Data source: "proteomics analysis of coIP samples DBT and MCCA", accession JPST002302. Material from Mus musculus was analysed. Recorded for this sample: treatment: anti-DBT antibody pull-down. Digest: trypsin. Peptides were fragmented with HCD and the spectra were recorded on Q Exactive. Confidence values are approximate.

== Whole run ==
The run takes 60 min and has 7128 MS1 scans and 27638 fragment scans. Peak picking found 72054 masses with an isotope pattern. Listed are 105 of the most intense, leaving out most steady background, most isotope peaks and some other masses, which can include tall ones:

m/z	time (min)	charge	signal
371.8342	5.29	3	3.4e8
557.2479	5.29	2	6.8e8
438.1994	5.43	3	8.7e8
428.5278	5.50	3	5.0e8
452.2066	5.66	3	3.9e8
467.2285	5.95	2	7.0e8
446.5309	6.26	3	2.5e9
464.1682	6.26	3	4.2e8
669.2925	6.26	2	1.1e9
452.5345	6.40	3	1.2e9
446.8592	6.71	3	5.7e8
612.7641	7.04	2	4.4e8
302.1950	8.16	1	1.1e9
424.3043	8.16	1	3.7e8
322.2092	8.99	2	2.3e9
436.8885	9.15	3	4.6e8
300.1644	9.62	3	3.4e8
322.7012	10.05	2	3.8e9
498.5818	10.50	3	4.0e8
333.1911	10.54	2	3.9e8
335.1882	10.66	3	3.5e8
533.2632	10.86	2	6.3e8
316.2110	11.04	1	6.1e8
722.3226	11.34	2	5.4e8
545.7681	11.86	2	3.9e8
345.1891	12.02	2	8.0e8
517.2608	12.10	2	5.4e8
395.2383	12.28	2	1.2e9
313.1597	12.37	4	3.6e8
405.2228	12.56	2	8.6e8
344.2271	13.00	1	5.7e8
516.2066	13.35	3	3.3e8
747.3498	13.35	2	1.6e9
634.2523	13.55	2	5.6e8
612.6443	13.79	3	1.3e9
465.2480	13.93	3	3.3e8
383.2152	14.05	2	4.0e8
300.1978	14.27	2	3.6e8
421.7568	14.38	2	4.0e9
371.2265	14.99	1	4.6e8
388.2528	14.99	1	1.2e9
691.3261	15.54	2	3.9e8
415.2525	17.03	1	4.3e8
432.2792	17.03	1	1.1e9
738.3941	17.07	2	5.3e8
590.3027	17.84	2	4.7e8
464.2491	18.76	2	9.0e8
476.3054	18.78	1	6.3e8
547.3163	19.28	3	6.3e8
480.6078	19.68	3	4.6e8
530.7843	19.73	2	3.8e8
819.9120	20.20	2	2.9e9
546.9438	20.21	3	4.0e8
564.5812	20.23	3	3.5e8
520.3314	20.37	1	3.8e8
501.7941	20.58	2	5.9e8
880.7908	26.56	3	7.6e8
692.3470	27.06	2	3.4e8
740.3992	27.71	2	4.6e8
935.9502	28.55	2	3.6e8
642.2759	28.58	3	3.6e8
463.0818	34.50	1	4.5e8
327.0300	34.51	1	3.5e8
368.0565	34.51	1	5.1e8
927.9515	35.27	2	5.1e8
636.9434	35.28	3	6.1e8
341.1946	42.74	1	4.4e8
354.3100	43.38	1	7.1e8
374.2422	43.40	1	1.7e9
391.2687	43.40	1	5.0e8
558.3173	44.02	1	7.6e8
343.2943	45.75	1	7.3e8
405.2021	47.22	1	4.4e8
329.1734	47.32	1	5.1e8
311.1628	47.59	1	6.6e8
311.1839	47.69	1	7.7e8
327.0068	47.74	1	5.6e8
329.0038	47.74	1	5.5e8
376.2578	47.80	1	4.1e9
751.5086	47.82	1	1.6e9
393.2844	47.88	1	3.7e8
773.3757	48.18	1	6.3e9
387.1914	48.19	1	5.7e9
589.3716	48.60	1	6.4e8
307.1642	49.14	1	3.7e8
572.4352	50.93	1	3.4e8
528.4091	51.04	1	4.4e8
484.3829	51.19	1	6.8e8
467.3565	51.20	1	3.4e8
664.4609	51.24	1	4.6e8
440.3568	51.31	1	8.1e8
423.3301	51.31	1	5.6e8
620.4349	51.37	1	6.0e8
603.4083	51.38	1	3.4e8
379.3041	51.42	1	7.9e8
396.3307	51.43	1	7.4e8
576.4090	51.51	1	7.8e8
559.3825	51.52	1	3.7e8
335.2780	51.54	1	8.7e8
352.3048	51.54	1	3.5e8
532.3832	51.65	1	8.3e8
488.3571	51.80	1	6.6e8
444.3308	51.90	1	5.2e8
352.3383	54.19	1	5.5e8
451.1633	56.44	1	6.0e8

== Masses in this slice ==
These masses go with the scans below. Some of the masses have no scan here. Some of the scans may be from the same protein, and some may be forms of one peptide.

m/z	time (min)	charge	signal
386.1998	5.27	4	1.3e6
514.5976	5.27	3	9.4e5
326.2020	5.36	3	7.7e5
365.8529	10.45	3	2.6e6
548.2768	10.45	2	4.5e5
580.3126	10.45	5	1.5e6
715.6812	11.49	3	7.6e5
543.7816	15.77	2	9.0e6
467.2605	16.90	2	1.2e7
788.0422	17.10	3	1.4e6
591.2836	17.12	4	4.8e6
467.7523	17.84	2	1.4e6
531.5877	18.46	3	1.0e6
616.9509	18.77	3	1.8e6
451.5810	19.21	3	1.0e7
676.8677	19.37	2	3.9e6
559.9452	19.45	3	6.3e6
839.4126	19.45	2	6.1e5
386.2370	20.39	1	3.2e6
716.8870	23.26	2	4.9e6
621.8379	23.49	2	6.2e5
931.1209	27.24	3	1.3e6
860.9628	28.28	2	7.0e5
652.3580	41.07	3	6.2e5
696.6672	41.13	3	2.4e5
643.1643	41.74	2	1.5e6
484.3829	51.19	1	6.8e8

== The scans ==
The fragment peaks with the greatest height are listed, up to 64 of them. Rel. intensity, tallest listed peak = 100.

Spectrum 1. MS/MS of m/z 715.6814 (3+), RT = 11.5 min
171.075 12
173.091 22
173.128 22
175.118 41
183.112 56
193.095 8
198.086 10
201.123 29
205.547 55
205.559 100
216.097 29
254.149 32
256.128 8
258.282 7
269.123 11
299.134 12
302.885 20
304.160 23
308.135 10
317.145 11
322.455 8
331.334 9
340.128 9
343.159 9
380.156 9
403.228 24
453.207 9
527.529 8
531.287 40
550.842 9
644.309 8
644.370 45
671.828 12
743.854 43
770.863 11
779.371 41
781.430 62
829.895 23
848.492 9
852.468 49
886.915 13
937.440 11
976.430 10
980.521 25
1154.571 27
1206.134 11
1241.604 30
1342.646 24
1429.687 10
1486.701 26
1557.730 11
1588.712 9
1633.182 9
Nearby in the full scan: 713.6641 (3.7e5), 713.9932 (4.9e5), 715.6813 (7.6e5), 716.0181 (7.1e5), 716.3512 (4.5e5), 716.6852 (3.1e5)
Marked peaks: 173.091 is internal TA; 173.128 is a2; 175.118 is y1; 183.112 is b2-18; 198.086 is internal TN-18; 201.123 is b2; 216.097 is internal TN; 254.149 is b3-18; 299.134 is internal TNT-18; 304.160 is y2; 317.145 is internal TNT; 403.228 is y3; 531.287 is y4; 644.370 is y5; 671.828 is y11^2+; 743.854 is y13^2+; 770.863 is y14-17^2+; 779.371 is y14^2+; 781.430 is y6; 829.895 is y15^2+; 852.468 is y7; 886.915 is y16^2+; 937.440 is y17^2+; 980.521 is y8; 1154.571 is y9; 1241.604 is y10; 1342.646 is y11; 1429.687 is y12; 1486.701 is y13; 1557.730 is y14
Matches: {"VTATNTAGSTSC(pam)QAHLQVER": 0.90}
From: Titin (Ttn, A2ASS6)

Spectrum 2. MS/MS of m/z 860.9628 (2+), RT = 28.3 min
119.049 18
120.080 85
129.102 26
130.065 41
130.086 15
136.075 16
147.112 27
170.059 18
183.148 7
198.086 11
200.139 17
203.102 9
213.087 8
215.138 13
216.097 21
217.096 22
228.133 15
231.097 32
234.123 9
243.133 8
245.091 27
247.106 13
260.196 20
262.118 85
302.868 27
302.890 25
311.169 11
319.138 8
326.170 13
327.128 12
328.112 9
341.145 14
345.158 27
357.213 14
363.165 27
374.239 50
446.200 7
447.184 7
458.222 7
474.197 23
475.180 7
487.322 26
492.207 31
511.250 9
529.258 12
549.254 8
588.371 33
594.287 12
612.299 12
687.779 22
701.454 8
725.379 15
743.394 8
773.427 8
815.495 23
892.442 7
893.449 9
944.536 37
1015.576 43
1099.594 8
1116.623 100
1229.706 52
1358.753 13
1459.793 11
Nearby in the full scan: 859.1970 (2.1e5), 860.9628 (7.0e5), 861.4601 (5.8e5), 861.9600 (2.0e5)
Marked peaks: 120.080 is Imm-F; 129.102 is y1-18; 130.086 is y1-17; 147.112 is y1; 198.086 is internal NT-18; 200.139 is internal NL-28; 203.102 is internal TE-28; 213.087 is internal TE-18; 215.138 is internal IT; 216.097 is internal NT; 228.133 is internal NL; 231.097 is internal TE; 234.123 is a2; 243.133 is internal EI; 245.091 is b2-17; 260.196 is y2; 262.118 is b2; 345.158 is b3-18; 357.213 is y3-17; 363.165 is b3; 374.239 is y3; 458.222 is internal NTEI; 474.197 is b4-18; 475.180 is b4-17; 487.322 is y4; 492.207 is b4; 588.371 is y5; 701.454 is y6; 815.495 is y7; 944.536 is y8; 1015.576 is y9; 1099.594 is y10-17; 1116.623 is y10; 1229.706 is y11; 1358.753 is y12; 1459.793 is y13
Matches: {"FNTEITAENLTINLK": 0.90}
From: Titin (Ttn, A2ASS6)

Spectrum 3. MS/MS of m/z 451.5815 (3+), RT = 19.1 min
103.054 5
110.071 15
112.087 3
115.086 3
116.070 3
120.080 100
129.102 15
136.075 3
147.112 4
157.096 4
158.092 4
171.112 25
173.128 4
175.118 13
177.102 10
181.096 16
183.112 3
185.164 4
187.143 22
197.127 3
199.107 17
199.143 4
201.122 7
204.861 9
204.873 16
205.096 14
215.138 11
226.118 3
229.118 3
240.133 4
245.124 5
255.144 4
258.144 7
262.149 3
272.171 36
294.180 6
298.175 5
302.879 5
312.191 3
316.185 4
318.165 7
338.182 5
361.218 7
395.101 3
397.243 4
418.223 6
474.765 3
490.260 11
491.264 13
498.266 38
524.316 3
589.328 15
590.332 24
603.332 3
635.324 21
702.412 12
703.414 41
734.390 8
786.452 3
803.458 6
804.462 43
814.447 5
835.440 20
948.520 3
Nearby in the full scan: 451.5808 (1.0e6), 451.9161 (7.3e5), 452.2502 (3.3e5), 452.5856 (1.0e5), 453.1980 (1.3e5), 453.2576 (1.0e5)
Marked peaks: 110.071 is Imm-H; 112.087 is Imm-R-17; 120.080 is Imm-F; 129.102 is internal GV-28; 157.096 is internal GV; 158.092 is y1-17; 173.128 is internal VT-28; 175.118 is y1; 177.102 is a2; 183.112 is internal VT-18; 187.143 is internal TI-28; 197.127 is internal TI-18; 201.122 is internal VT; 205.096 is b2; 215.138 is internal TI; 240.133 is internal GVT-18; 255.144 is y2-17; 258.144 is internal GVT; 272.171 is y2; 298.175 is internal TIT-18; 316.185 is internal TIT; 318.165 is y5^2+; 338.182 is internal TVH; 418.223 is y7^2+; 474.765 is y8^2+; 498.266 is y4; 603.332 is y11^2+; 635.324 is y5; 734.390 is y6; 835.440 is y7; 948.520 is y8
Matches: {"FGVTITVHPEPR": 0.99}
From: Titin (Ttn, A2ASS6)

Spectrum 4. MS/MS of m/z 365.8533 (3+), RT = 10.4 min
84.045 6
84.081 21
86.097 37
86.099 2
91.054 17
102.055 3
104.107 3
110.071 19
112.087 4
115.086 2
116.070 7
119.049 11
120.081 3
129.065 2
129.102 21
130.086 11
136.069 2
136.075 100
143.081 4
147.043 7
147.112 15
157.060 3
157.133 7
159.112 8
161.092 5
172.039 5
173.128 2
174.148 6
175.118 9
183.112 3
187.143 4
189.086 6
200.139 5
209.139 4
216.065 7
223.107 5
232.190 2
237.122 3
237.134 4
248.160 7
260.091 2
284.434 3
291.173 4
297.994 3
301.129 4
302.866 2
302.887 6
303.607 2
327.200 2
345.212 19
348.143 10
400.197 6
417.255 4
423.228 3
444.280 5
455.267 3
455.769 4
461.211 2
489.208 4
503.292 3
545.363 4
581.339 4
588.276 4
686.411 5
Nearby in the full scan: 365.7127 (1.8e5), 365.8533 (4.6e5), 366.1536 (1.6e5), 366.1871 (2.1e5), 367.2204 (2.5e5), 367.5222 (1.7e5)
Marked peaks: 84.081 is Imm-K-17; 110.071 is Imm-H; 116.070 is y2-17^2+; 129.102 is y1-18; 130.086 is y1-17; 136.075 is Imm-Y; 147.112 is y1; 223.107 is a2; 248.160 is y2; 291.173 is y5^2+; 327.200 is y3-18; 345.212 is y3; 400.197 is internal YHV; 423.228 is y7^2+; 444.280 is y4; 489.208 is internal STYH; 581.339 is y5
Matches: {"YSTYHVPTK": 0.99}
From: Titin (Ttn, A2ASS6)

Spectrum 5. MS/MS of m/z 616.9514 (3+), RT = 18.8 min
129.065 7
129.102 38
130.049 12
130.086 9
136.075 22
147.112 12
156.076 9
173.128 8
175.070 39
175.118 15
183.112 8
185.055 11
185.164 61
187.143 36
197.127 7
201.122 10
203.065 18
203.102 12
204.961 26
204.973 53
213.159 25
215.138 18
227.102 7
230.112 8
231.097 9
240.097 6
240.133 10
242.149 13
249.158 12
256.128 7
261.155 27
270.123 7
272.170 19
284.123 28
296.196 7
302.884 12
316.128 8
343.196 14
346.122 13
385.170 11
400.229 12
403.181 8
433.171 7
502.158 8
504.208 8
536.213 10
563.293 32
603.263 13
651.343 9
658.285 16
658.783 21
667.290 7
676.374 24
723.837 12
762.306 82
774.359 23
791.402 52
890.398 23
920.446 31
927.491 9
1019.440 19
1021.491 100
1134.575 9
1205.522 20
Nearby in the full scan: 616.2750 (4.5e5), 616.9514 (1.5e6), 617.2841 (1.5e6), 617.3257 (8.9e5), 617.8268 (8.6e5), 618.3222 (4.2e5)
Marked peaks: 129.102 is y1-18; 130.086 is y1-17; 147.112 is y1; 175.070 is a2; 185.055 is b2-18; 203.065 is b2; 261.155 is y3; 284.123 is b3-18; 343.196 is internal TLQ; 385.170 is b4-18; 403.181 is b4; 502.158 is internal PEC(cam)D; 536.213 is y5; 603.263 is y10^2+; 658.285 is y11-18^2+; 658.783 is y11-17^2+; 667.290 is y11^2+; 723.837 is y12^2+; 762.306 is y7; 774.359 is y13^2+; 890.398 is y8; 1019.440 is y9; 1205.522 is y10
Matches: {"DSVTLQWEKPEC(cam)DGGK": 0.99}
From: Titin (Ttn, A2ASS6)

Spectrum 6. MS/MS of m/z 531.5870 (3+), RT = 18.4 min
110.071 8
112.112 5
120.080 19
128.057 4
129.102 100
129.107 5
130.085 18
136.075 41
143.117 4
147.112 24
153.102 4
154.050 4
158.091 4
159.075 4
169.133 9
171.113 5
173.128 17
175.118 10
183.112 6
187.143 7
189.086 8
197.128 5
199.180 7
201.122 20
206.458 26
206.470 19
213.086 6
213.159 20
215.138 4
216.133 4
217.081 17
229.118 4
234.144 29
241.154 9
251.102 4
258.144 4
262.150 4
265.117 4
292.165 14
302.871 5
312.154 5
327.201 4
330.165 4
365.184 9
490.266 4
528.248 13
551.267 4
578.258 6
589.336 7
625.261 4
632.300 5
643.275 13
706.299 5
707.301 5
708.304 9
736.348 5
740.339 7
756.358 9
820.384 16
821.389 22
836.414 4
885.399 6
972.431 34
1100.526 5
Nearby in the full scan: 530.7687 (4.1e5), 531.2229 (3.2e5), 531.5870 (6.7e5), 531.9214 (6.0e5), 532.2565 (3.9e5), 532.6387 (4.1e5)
Marked peaks: 129.102 is y1-18; 130.085 is y1-17; 136.075 is Imm-Y; 147.112 is y1; 173.128 is a2; 183.112 is b2-18; 189.086 is internal SE-28; 201.122 is b2; 216.133 is y2-18; 217.081 is internal SE; 229.118 is internal LD; 234.144 is y2; 292.165 is internal YK; 312.154 is b3-18; 330.165 is b3; 365.184 is y3; 528.248 is y4; 625.261 is y5-18; 632.300 is y10^2+; 643.275 is y5; 740.339 is y12^2+; 756.358 is y6; 885.399 is y7; 972.431 is y8; 1100.526 is y9
Matches: {"LSEYKSELDYMSK": 0.99}
From: Titin (Ttn, A2ASS6)

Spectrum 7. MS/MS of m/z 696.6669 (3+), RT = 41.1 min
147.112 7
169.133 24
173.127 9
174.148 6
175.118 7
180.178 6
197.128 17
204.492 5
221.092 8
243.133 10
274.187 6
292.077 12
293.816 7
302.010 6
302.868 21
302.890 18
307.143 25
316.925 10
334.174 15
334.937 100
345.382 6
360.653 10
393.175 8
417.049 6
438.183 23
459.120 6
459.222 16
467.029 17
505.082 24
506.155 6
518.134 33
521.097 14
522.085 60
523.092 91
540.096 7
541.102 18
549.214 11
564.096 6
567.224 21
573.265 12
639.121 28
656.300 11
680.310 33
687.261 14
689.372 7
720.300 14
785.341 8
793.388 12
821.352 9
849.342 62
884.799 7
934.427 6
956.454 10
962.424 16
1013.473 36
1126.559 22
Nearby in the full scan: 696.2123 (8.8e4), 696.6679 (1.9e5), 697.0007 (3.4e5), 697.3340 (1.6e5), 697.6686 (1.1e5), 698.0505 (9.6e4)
Marked peaks: 147.112 is y1; 169.133 is a2; 197.128 is b2; 307.143 is y2; 334.174 is internal IGY; 438.183 is y3; 459.222 is b4; 549.214 is y4-18; 567.224 is y4; 573.265 is b6; 656.300 is b7-64; 680.310 is y5; 720.300 is b7; 785.341 is b8-64; 793.388 is y6; 821.352 is a8; 849.342 is b8; 934.427 is a9; 956.454 is y7; 962.424 is b9; 1013.473 is y8; 1126.559 is y9
Matches: {"PVFDGGM(ox)EIIGYIIEMC(cam)K": 0.99}
From: Titin (Ttn, A2ASS6)

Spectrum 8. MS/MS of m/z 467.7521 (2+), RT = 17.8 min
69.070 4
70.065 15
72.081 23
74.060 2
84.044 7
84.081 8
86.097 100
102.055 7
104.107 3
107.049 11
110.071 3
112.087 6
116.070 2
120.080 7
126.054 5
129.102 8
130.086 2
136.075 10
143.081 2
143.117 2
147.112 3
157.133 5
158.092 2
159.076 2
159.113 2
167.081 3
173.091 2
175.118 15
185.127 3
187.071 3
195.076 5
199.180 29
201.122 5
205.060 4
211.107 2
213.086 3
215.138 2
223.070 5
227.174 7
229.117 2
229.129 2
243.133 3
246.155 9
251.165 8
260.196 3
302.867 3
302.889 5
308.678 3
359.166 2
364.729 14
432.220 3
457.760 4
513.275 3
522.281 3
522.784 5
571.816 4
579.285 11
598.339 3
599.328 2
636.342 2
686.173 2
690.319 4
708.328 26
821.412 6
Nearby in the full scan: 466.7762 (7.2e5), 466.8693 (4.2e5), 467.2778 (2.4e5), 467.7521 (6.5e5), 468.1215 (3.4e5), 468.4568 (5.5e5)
Marked peaks: 84.044 is Imm-E-18; 86.097 is Imm-L/I; 102.055 is Imm-E; 112.087 is Imm-R-17; 120.080 is Imm-F; 158.092 is y1-17; 159.076 is internal GQ(deam)-28; 175.118 is y1; 187.071 is internal GQ(deam); 199.180 is a2; 215.138 is internal IE-28; 227.174 is b2; 229.129 is y2-17; 243.133 is internal IE; 246.155 is y2; 432.220 is y4; 579.285 is y5; 690.319 is y6-18; 708.328 is y6; 821.412 is y7
Matches: {"IIEFGQ(deam)AR": 0.98}
From: Titin (Ttn, A2ASS6)

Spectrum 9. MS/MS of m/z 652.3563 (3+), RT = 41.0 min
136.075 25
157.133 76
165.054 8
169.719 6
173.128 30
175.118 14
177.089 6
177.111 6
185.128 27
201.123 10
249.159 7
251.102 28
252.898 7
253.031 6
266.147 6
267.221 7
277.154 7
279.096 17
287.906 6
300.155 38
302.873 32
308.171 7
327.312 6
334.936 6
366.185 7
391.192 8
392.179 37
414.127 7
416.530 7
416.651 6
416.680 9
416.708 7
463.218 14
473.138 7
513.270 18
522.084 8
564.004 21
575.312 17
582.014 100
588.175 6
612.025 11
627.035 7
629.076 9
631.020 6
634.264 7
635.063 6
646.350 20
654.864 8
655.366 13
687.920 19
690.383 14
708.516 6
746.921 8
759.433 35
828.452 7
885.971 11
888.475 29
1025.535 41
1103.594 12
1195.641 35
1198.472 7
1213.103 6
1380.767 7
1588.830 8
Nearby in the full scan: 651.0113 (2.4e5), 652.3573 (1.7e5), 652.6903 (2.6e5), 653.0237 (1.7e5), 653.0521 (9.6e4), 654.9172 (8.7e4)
Marked peaks: no ion series assigned
Matches: no peptide assigned

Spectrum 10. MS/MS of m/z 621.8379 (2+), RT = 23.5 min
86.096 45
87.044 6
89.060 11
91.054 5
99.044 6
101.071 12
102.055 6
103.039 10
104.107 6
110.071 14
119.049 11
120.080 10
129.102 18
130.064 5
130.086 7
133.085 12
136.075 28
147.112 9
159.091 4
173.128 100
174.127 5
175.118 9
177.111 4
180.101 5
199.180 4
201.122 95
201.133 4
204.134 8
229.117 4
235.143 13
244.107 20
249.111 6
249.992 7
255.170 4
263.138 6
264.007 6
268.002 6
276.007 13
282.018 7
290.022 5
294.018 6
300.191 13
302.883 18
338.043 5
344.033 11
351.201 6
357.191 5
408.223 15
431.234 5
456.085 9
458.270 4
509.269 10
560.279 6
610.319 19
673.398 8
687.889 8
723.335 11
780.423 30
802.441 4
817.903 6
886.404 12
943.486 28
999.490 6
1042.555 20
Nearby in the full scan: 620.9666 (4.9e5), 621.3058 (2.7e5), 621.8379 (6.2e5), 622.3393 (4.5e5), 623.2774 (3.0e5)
Marked peaks: 86.096 is Imm-L/I; 120.080 is Imm-F; 129.102 is y1-18; 130.086 is y1-17; 136.075 is Imm-Y; 147.112 is y1; 173.128 is a2; 201.122 is b2; 204.134 is y2; 235.143 is internal VY-28; 263.138 is internal VY; 300.191 is b3; 351.201 is y3; 408.223 is y4; 509.269 is y5; 610.319 is y6; 780.423 is y8; 943.486 is y9; 1042.555 is y10
Matches: {"TVVYGITTGFGK": 0.99}
From: Histidine ammonia-lyase (Hal, P35492)

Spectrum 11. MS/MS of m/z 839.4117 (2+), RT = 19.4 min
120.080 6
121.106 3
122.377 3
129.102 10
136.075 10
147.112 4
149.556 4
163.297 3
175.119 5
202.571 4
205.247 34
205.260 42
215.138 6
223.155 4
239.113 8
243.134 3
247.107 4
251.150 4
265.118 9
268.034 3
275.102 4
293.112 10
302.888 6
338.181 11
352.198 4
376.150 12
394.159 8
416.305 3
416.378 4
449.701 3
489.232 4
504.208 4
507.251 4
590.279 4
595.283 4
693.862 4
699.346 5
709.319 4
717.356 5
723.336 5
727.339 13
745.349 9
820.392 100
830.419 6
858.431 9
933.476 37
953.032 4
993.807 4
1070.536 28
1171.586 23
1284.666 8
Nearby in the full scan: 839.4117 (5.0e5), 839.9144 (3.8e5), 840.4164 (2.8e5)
Marked peaks: 136.075 is Imm-Y; 175.119 is y1; 215.138 is internal TL; 223.155 is internal HL-28; 239.113 is internal TH; 251.150 is internal HL; 265.118 is a2; 275.102 is b2-18; 293.112 is b2; 338.181 is y2; 352.198 is internal LTH; 376.150 is b3-18; 394.159 is b3; 489.232 is b4-18; 590.279 is b5-18; 595.283 is y5; 717.356 is a6; 723.336 is y6; 727.339 is b6-18; 745.349 is b6; 820.392 is y7; 858.431 is b7; 933.476 is y8; 1070.536 is y9; 1171.586 is y10; 1284.666 is y11
Matches: {"EYTLTHLPQGAEYR": 0.99}
From: Titin (Ttn, A2ASS6)

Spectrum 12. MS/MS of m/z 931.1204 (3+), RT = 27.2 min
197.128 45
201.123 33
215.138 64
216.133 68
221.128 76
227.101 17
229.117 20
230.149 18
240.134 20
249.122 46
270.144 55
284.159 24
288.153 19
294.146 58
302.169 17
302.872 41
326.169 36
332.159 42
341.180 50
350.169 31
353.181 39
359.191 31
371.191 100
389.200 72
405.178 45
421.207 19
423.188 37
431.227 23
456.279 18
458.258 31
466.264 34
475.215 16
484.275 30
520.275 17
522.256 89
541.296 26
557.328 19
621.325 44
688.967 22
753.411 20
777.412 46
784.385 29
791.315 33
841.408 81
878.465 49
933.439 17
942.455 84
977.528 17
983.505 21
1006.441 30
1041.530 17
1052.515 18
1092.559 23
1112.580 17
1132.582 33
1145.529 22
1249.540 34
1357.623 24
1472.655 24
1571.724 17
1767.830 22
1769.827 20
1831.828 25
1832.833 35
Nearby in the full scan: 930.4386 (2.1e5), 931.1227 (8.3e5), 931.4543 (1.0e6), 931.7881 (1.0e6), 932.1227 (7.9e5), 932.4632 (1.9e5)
Marked peaks: 197.128 is internal PV; 201.123 is internal SI; 215.138 is internal IT; 216.133 is internal SK; 229.117 is internal VE; 230.149 is y2-64; 270.144 is b3-18; 284.159 is internal SIT-18; 288.153 is b3; 294.146 is y2; 302.169 is internal SIT; 359.191 is y3-64; 371.191 is b4-18; 389.200 is b4; 405.178 is y3-18; 421.207 is y7^2+; 423.188 is y3; 458.258 is y4-64; 475.215 is internal PVYD; 484.275 is b5-18; 520.275 is b10-18^2+; 522.256 is y4; 541.296 is b6-18; 557.328 is y5-64; 621.325 is y5; 777.412 is y7-64; 784.385 is y6; 841.408 is y7; 942.455 is y8; 977.528 is y9-64; 1041.530 is y9; 1145.529 is y21^2+; 1357.623 is y13; 1472.655 is y14; 1767.830 is y17-64; 1831.828 is y17; 1832.833 is y17 isotope
Matches: {"SSITLGWSKPVYDGGSDVTGYVVEM(ox)K": 0.99}
From: Titin (Ttn, A2ASS6)

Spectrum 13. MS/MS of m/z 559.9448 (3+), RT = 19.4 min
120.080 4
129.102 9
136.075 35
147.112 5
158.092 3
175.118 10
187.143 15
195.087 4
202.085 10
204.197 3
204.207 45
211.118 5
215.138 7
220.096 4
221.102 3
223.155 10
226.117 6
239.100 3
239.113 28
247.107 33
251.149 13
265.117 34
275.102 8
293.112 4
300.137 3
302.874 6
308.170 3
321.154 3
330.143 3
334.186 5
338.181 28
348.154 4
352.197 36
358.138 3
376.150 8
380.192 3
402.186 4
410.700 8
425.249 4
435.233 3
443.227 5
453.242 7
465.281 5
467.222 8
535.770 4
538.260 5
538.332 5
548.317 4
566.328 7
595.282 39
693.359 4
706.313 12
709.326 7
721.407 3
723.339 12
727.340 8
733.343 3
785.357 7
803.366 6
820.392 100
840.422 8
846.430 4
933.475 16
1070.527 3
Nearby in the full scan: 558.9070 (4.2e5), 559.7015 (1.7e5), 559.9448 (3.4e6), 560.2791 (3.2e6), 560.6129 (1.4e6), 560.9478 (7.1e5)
The same neutral mass as scan 11, at another charge and at about the same time. Recurring here: that scan's b2, y1, y2, y5, y6, y7, y8 and y9.
Marked peaks: 136.075 is Imm-Y; 158.092 is y1-17; 175.118 is y1; 187.143 is internal TL-28; 211.118 is internal TH-28; 215.138 is internal TL; 221.102 is internal TH-18; 223.155 is internal HL-28; 226.117 is internal PQ; 239.113 is internal TH; 251.149 is internal HL; 265.117 is a2; 275.102 is b2-18; 293.112 is b2; 321.154 is y2-17; 334.186 is internal LTH-18; 338.181 is y2; 352.197 is internal LTH; 376.150 is b3-18; 402.186 is y7-17^2+; 410.700 is y7^2+; 453.242 is internal TLTH; 465.281 is internal LTHL; 467.222 is y3; 535.770 is y9^2+; 538.260 is y4; 595.282 is y5; 693.359 is y12^2+; 706.313 is y6-17; 723.339 is y6; 727.340 is b6-18; 803.366 is y7-17; 820.392 is y7; 840.422 is b7-18; 933.475 is y8; 1070.527 is y9
Matches: {"EYTLTHLPQGAEYR": 0.99}
From: Titin (Ttn, A2ASS6)

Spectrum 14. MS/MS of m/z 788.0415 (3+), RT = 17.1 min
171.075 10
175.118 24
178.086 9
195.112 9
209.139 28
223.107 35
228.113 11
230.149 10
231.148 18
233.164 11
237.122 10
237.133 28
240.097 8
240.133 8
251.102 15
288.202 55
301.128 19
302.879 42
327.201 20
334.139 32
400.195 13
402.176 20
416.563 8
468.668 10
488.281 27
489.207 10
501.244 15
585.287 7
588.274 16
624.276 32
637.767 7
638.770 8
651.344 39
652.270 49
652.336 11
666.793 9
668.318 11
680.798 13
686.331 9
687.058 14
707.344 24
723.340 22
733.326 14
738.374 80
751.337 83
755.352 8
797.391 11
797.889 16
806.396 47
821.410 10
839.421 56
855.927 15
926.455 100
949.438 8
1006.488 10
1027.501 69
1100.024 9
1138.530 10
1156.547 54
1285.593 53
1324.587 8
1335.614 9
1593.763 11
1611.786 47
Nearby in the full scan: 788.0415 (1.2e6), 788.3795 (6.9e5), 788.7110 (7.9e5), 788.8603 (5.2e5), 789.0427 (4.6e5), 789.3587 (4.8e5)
Marked peaks: 175.118 is y1; 209.139 is internal HV-28; 223.107 is a2; 230.149 is internal TK; 237.133 is internal HV; 251.102 is b2; 288.202 is y2; 301.128 is internal YH; 327.201 is internal PTK; 334.139 is b3-18; 400.195 is internal YHV; 402.176 is internal TYH; 488.281 is y4; 489.207 is internal STYH; 501.244 is internal TYHV; 585.287 is internal PTKEE; 624.276 is a5; 651.344 is y5; 652.270 is b5; 668.318 is b11^2+; 686.331 is internal PTKEET; 707.344 is y12^2+; 723.340 is a6; 733.326 is b6-18; 738.374 is y6; 751.337 is b6; 797.391 is y14-18^2+; 797.889 is y14-18^2+ isotope; 806.396 is y14^2+; 821.410 is y7-18; 839.421 is y7; 855.927 is y15^2+; 926.455 is y8; 949.438 is b8; 1027.501 is y9; 1100.024 is y19^2+; 1138.530 is y10-18; 1156.547 is y10; 1285.593 is y11; 1335.614 is b11; 1593.763 is y14-18; 1611.786 is y14
Matches: {"YSTYHVPTKEETSTSYAELR": 0.99}
From: Titin (Ttn, A2ASS6)

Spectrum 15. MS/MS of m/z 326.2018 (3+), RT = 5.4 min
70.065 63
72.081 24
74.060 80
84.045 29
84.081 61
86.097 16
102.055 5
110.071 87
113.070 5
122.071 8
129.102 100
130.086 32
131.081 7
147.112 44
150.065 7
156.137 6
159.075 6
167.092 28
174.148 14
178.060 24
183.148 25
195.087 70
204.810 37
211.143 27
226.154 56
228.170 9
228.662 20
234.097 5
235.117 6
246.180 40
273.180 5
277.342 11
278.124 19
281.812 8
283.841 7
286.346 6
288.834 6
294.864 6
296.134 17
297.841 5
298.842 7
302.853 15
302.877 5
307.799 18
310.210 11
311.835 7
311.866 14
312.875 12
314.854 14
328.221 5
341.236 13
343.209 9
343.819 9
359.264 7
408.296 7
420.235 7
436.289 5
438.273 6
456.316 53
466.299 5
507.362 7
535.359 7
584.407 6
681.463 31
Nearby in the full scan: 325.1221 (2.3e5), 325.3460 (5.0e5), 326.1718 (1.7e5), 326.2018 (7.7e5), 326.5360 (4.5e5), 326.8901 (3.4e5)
Marked peaks: 70.065 is Imm-P; 72.081 is Imm-V; 74.060 is y1^2+; 84.081 is Imm-K-17; 86.097 is Imm-L/I; 110.071 is Imm-H; 129.102 is y1-18; 130.086 is y1-17; 131.081 is a2; 147.112 is y1; 159.075 is b2; 167.092 is internal GH-28; 183.148 is internal PI-28; 195.087 is internal GH; 211.143 is internal PI; 226.154 is internal PK; 228.170 is y2-18; 228.662 is y4^2+; 235.117 is internal HP; 246.180 is y2; 278.124 is b3-18; 296.134 is b3; 310.210 is internal PIV; 341.236 is y6^2+; 359.264 is y3; 420.235 is internal GHPK; 436.289 is internal PKPI; 438.273 is y8^2+; 456.316 is y4; 535.359 is internal PKPIV; 584.407 is y5; 681.463 is y6
Matches: {"TGHPKPIVK": 0.99}
From: Titin (Ttn, A2ASS6)

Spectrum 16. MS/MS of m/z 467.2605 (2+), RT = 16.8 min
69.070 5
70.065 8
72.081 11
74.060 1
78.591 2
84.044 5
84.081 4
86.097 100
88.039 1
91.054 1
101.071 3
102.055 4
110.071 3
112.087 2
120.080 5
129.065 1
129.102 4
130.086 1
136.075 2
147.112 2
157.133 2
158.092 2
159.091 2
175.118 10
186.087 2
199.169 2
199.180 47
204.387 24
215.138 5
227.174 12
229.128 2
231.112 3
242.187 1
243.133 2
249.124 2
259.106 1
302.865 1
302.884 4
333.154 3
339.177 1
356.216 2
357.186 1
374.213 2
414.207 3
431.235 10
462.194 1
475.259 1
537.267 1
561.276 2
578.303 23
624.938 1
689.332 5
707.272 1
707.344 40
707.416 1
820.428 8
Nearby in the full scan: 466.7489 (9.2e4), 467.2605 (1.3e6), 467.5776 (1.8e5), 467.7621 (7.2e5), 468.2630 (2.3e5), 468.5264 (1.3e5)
Compared with scan 8, the neutral mass is about 0.98 Da lighter. Recurring here: scan 8's b2 and y1. Shifted by that mass: scan 8's y4 to 431.235, y5 to 578.303, y6 to 707.344, y7 to 820.428.
Marked peaks: 84.044 is Imm-E-18; 86.097 is Imm-L/I; 101.071 is Imm-Q; 102.055 is Imm-E; 112.087 is Imm-R-17; 120.080 is Imm-F; 158.092 is y1-17; 175.118 is y1; 186.087 is internal GQ; 199.180 is a2; 215.138 is internal IE-28; 227.174 is b2; 229.128 is y2-17; 243.133 is internal IE; 333.154 is internal FGQ; 356.216 is b3; 357.186 is y3-17; 374.213 is y3; 414.207 is y4-17; 431.235 is y4; 462.194 is internal EFGQ; 561.276 is y5-17; 578.303 is y5; 689.332 is y6-18; 707.344 is y6; 820.428 is y7
Matches: {"IIEFGQAR": 0.99}
From: Titin (Ttn, A2ASS6)

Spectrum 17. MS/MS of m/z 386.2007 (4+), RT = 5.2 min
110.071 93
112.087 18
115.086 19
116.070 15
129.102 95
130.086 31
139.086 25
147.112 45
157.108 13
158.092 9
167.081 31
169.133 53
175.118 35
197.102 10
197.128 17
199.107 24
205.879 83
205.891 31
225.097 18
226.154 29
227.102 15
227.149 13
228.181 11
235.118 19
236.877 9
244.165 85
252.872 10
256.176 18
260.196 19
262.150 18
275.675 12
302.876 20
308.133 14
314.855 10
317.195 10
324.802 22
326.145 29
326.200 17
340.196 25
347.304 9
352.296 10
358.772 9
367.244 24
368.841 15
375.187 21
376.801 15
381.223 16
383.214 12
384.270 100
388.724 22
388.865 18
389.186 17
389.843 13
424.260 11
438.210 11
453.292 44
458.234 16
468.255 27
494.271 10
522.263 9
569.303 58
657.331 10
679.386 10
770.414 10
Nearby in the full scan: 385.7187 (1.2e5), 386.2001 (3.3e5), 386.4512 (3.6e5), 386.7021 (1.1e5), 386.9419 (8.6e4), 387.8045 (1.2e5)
Marked peaks: 110.071 is Imm-H; 112.087 is Imm-R-17; 129.102 is y1-18; 130.086 is y1-17; 147.112 is y1; 169.133 is internal PV-28; 197.102 is internal SH-28; 197.128 is internal PV; 199.107 is internal PE-28; 225.097 is internal SH; 226.154 is y2-18; 227.102 is internal PE; 227.149 is b4-98^2+; 228.181 is a2; 235.118 is internal HP; 244.165 is y2; 256.176 is b2; 275.675 is b5-98^2+; 308.133 is internal TSH-18; 326.145 is internal TSH; 340.196 is b6-98^2+; 367.244 is b3-17; 381.223 is y3; 383.214 is y7^2+; 384.270 is b3; 388.724 is b7-98^2+; 389.186 is b6^2+; 453.292 is b4-98; 468.255 is y4; 522.263 is internal PVTSH; 569.303 is y5; 679.386 is b6-98
Matches: {"RVKS(ph)PEPVTSHPK": 0.99}
From: Titin (Ttn, A2ASS6)

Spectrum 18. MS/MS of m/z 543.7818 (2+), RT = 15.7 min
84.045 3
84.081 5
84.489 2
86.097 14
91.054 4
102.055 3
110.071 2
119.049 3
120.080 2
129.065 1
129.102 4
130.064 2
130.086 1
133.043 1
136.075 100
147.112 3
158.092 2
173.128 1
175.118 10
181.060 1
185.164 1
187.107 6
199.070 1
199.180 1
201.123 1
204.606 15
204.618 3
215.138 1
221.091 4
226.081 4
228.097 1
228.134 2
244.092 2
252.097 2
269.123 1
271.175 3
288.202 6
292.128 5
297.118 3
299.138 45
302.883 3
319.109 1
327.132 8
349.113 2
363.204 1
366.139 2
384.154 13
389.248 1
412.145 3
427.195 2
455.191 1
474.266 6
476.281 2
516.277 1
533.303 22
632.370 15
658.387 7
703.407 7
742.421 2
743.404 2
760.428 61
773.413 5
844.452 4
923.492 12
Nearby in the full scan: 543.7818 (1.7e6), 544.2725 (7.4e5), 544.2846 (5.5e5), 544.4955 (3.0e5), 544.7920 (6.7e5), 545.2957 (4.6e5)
Marked peaks: 86.097 is Imm-L/I; 129.065 is internal GA; 136.075 is Imm-Y; 158.092 is y1-17; 175.118 is y1; 215.138 is internal TL; 221.091 is internal YG; 228.134 is internal GAV; 271.175 is y2-17; 288.202 is y2; 292.128 is internal YGA; 299.138 is a2; 327.132 is b2; 366.139 is b3-18; 384.154 is b3; 389.248 is y3; 427.195 is a4; 455.191 is b4; 476.281 is y4; 516.277 is y5-17; 533.303 is y5; 632.370 is y6; 703.407 is y7; 742.421 is y8-18; 743.404 is y8-17; 760.428 is y8; 923.492 is y9
Matches: {"YYGAVGSTLR": 0.99}
From: Titin (Ttn, A2ASS6)

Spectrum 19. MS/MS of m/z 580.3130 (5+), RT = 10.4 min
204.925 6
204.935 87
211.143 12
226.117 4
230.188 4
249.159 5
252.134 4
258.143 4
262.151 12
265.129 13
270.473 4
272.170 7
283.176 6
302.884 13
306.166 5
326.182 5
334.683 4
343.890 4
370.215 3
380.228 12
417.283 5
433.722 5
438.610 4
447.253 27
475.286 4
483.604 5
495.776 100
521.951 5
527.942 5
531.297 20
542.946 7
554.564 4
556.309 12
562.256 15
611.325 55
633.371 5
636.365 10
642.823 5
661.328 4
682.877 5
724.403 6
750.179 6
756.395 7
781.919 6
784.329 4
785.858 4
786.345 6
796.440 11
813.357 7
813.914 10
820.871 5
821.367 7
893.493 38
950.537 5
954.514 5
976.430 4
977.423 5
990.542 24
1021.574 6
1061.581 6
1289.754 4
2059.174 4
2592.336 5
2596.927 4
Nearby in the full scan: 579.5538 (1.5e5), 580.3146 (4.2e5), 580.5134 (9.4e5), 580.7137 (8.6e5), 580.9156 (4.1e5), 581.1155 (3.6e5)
Marked peaks: 211.143 is internal PI; 226.117 is internal PQ; 252.134 is internal PPG; 272.170 is y2; 283.176 is internal GKP; 306.166 is y5^2+; 326.182 is b4-18; 370.215 is y6^2+; 380.228 is internal PPGK; 447.253 is y8^2+; 495.776 is y9^2+; 531.297 is y10^2+; 542.946 is b16^3+; 611.325 is y5; 636.365 is y12^2+; 682.877 is b14^2+; 756.395 is b15^2+; 796.440 is y7; 813.914 is b16^2+; 893.493 is y8; 954.514 is b19^2+; 990.542 is y9; 1061.581 is y10
Matches: {"GTGKPSRPSKPTVAM(ox)DPIAPPGKPQNPR": 0.90}
From: Titin (Ttn, A2ASS6)

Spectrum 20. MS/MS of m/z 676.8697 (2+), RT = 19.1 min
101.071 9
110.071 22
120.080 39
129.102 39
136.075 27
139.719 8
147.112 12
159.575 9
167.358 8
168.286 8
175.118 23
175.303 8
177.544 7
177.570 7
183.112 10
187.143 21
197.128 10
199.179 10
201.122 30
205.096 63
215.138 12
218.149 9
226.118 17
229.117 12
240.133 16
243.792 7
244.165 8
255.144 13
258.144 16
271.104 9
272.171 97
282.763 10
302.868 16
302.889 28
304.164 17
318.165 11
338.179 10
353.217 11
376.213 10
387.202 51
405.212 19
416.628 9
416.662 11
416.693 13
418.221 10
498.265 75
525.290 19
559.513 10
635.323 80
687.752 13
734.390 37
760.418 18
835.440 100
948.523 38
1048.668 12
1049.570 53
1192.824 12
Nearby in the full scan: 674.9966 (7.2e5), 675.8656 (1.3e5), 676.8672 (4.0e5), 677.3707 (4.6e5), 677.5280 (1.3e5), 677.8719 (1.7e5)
Same neutral mass as scan 3, in a different charge state and at about the same time. The peaks in common include that scan's y1, y2, y4, y5, y6, y7, y7^2+ and y8.
Marked peaks: 110.071 is Imm-H; 120.080 is Imm-F; 175.118 is y1; 183.112 is internal VT-18; 187.143 is internal TI-28; 197.128 is internal TI-18; 201.122 is internal VT; 205.096 is b2; 215.138 is internal TI; 240.133 is internal GVT-18; 255.144 is y2-17; 258.144 is internal GVT; 272.171 is y2; 304.164 is b3; 338.179 is internal TVH; 387.202 is b4-18; 405.212 is b4; 418.221 is y7^2+; 498.265 is y4; 525.290 is y9^2+; 635.323 is y5; 734.390 is y6; 835.440 is y7; 948.523 is y8; 1049.570 is y9
Matches: {"FGVTITVHPEPR": 0.99}
From: Titin (Ttn, A2ASS6)

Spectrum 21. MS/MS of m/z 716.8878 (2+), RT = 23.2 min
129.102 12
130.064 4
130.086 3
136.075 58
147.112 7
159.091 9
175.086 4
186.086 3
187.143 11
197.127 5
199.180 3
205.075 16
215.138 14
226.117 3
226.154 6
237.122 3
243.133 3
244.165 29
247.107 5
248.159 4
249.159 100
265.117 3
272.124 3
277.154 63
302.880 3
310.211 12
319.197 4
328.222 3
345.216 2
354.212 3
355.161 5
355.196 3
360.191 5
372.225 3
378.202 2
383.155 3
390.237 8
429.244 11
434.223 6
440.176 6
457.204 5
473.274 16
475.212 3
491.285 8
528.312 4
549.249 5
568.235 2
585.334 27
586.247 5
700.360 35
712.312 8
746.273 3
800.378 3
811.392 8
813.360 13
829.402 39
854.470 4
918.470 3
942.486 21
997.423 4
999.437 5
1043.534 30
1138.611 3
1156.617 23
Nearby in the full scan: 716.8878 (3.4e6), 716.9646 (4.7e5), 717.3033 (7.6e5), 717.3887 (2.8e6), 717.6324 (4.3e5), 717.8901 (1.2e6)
Marked peaks: 129.102 is y1-18; 130.086 is y1-17; 136.075 is Imm-Y; 147.112 is y1; 186.086 is internal GQ; 187.143 is internal LT-28; 197.127 is internal LT-18; 215.138 is internal LT; 226.117 is internal QP; 226.154 is y2-18; 243.133 is internal IE; 244.165 is y2; 249.159 is a2; 272.124 is internal N(deam)GV; 277.154 is b2; 310.211 is internal ILT-18; 328.222 is internal ILT; 354.212 is y3-18; 355.196 is y3-17; 372.225 is y3; 390.237 is b3; 429.244 is y4; 473.274 is b4-18; 491.285 is b4; 528.312 is y5; 585.334 is y6; 700.360 is y7; 811.392 is y8-18; 829.402 is y8; 942.486 is y9; 1043.534 is y10; 1138.611 is y11-18; 1156.617 is y11
Matches: {"YILTIEN(deam)GVGQPK": 0.99}
From: Titin (Ttn, A2ASS6)

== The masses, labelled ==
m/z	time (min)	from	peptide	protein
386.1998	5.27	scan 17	RVKS(ph)PEPVTSHPK	Ttn
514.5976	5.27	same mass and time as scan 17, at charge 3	RVKS(ph)PEPVTSHPK	Ttn
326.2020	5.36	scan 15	TGHPKPIVK	Ttn
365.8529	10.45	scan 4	YSTYHVPTK	Ttn
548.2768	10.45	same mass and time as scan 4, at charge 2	YSTYHVPTK	Ttn
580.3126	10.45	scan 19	GTGKPSRPSKPTVAM(ox)DPIAPPGKPQNPR	Ttn
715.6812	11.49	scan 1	VTATNTAGSTSC(pam)QAHLQVER	Ttn
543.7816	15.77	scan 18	YYGAVGSTLR	Ttn
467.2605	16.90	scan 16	IIEFGQAR	Ttn
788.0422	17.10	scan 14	YSTYHVPTKEETSTSYAELR	Ttn
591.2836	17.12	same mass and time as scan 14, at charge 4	YSTYHVPTKEETSTSYAELR	Ttn
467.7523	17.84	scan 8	IIEFGQ(deam)AR	Ttn
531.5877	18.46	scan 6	LSEYKSELDYMSK	Ttn
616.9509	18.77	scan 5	DSVTLQWEKPEC(cam)DGGK	Ttn
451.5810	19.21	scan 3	FGVTITVHPEPR	Ttn
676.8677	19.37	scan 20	FGVTITVHPEPR	Ttn
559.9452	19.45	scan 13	EYTLTHLPQGAEYR	Ttn
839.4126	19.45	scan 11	EYTLTHLPQGAEYR	Ttn
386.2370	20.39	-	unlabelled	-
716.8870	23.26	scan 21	YILTIEN(deam)GVGQPK	Ttn
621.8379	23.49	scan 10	TVVYGITTGFGK	Hal
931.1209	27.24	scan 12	SSITLGWSKPVYDGGSDVTGYVVEM(ox)K	Ttn
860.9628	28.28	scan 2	FNTEITAENLTINLK	Ttn
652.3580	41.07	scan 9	unlabelled	-
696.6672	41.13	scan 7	PVFDGGM(ox)EIIGYIIEMC(cam)K	Ttn
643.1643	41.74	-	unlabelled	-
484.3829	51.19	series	likely an ethoxylated polymer, one of a series with steps of C2H4O	-

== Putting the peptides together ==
- Scans 1, 2, 3, 4, 5, 6, 7, 8, 11, 12, 13, 14, 15, 16, 17, 18, 19, 20 and 21: 16 peptides of Titin (Ttn, A2ASS6). These scans cover residues 28312-28326, 28970-28995, 29131-29143, 30066-30083, 31802-31829, 31880-31893, 32234-32249, 32427-32436, 32741-32749, 33178-33185, 33497-33508, 33656-33675, 33949-33968, 34004-34016 and 34473-34485 of its 35213 residues.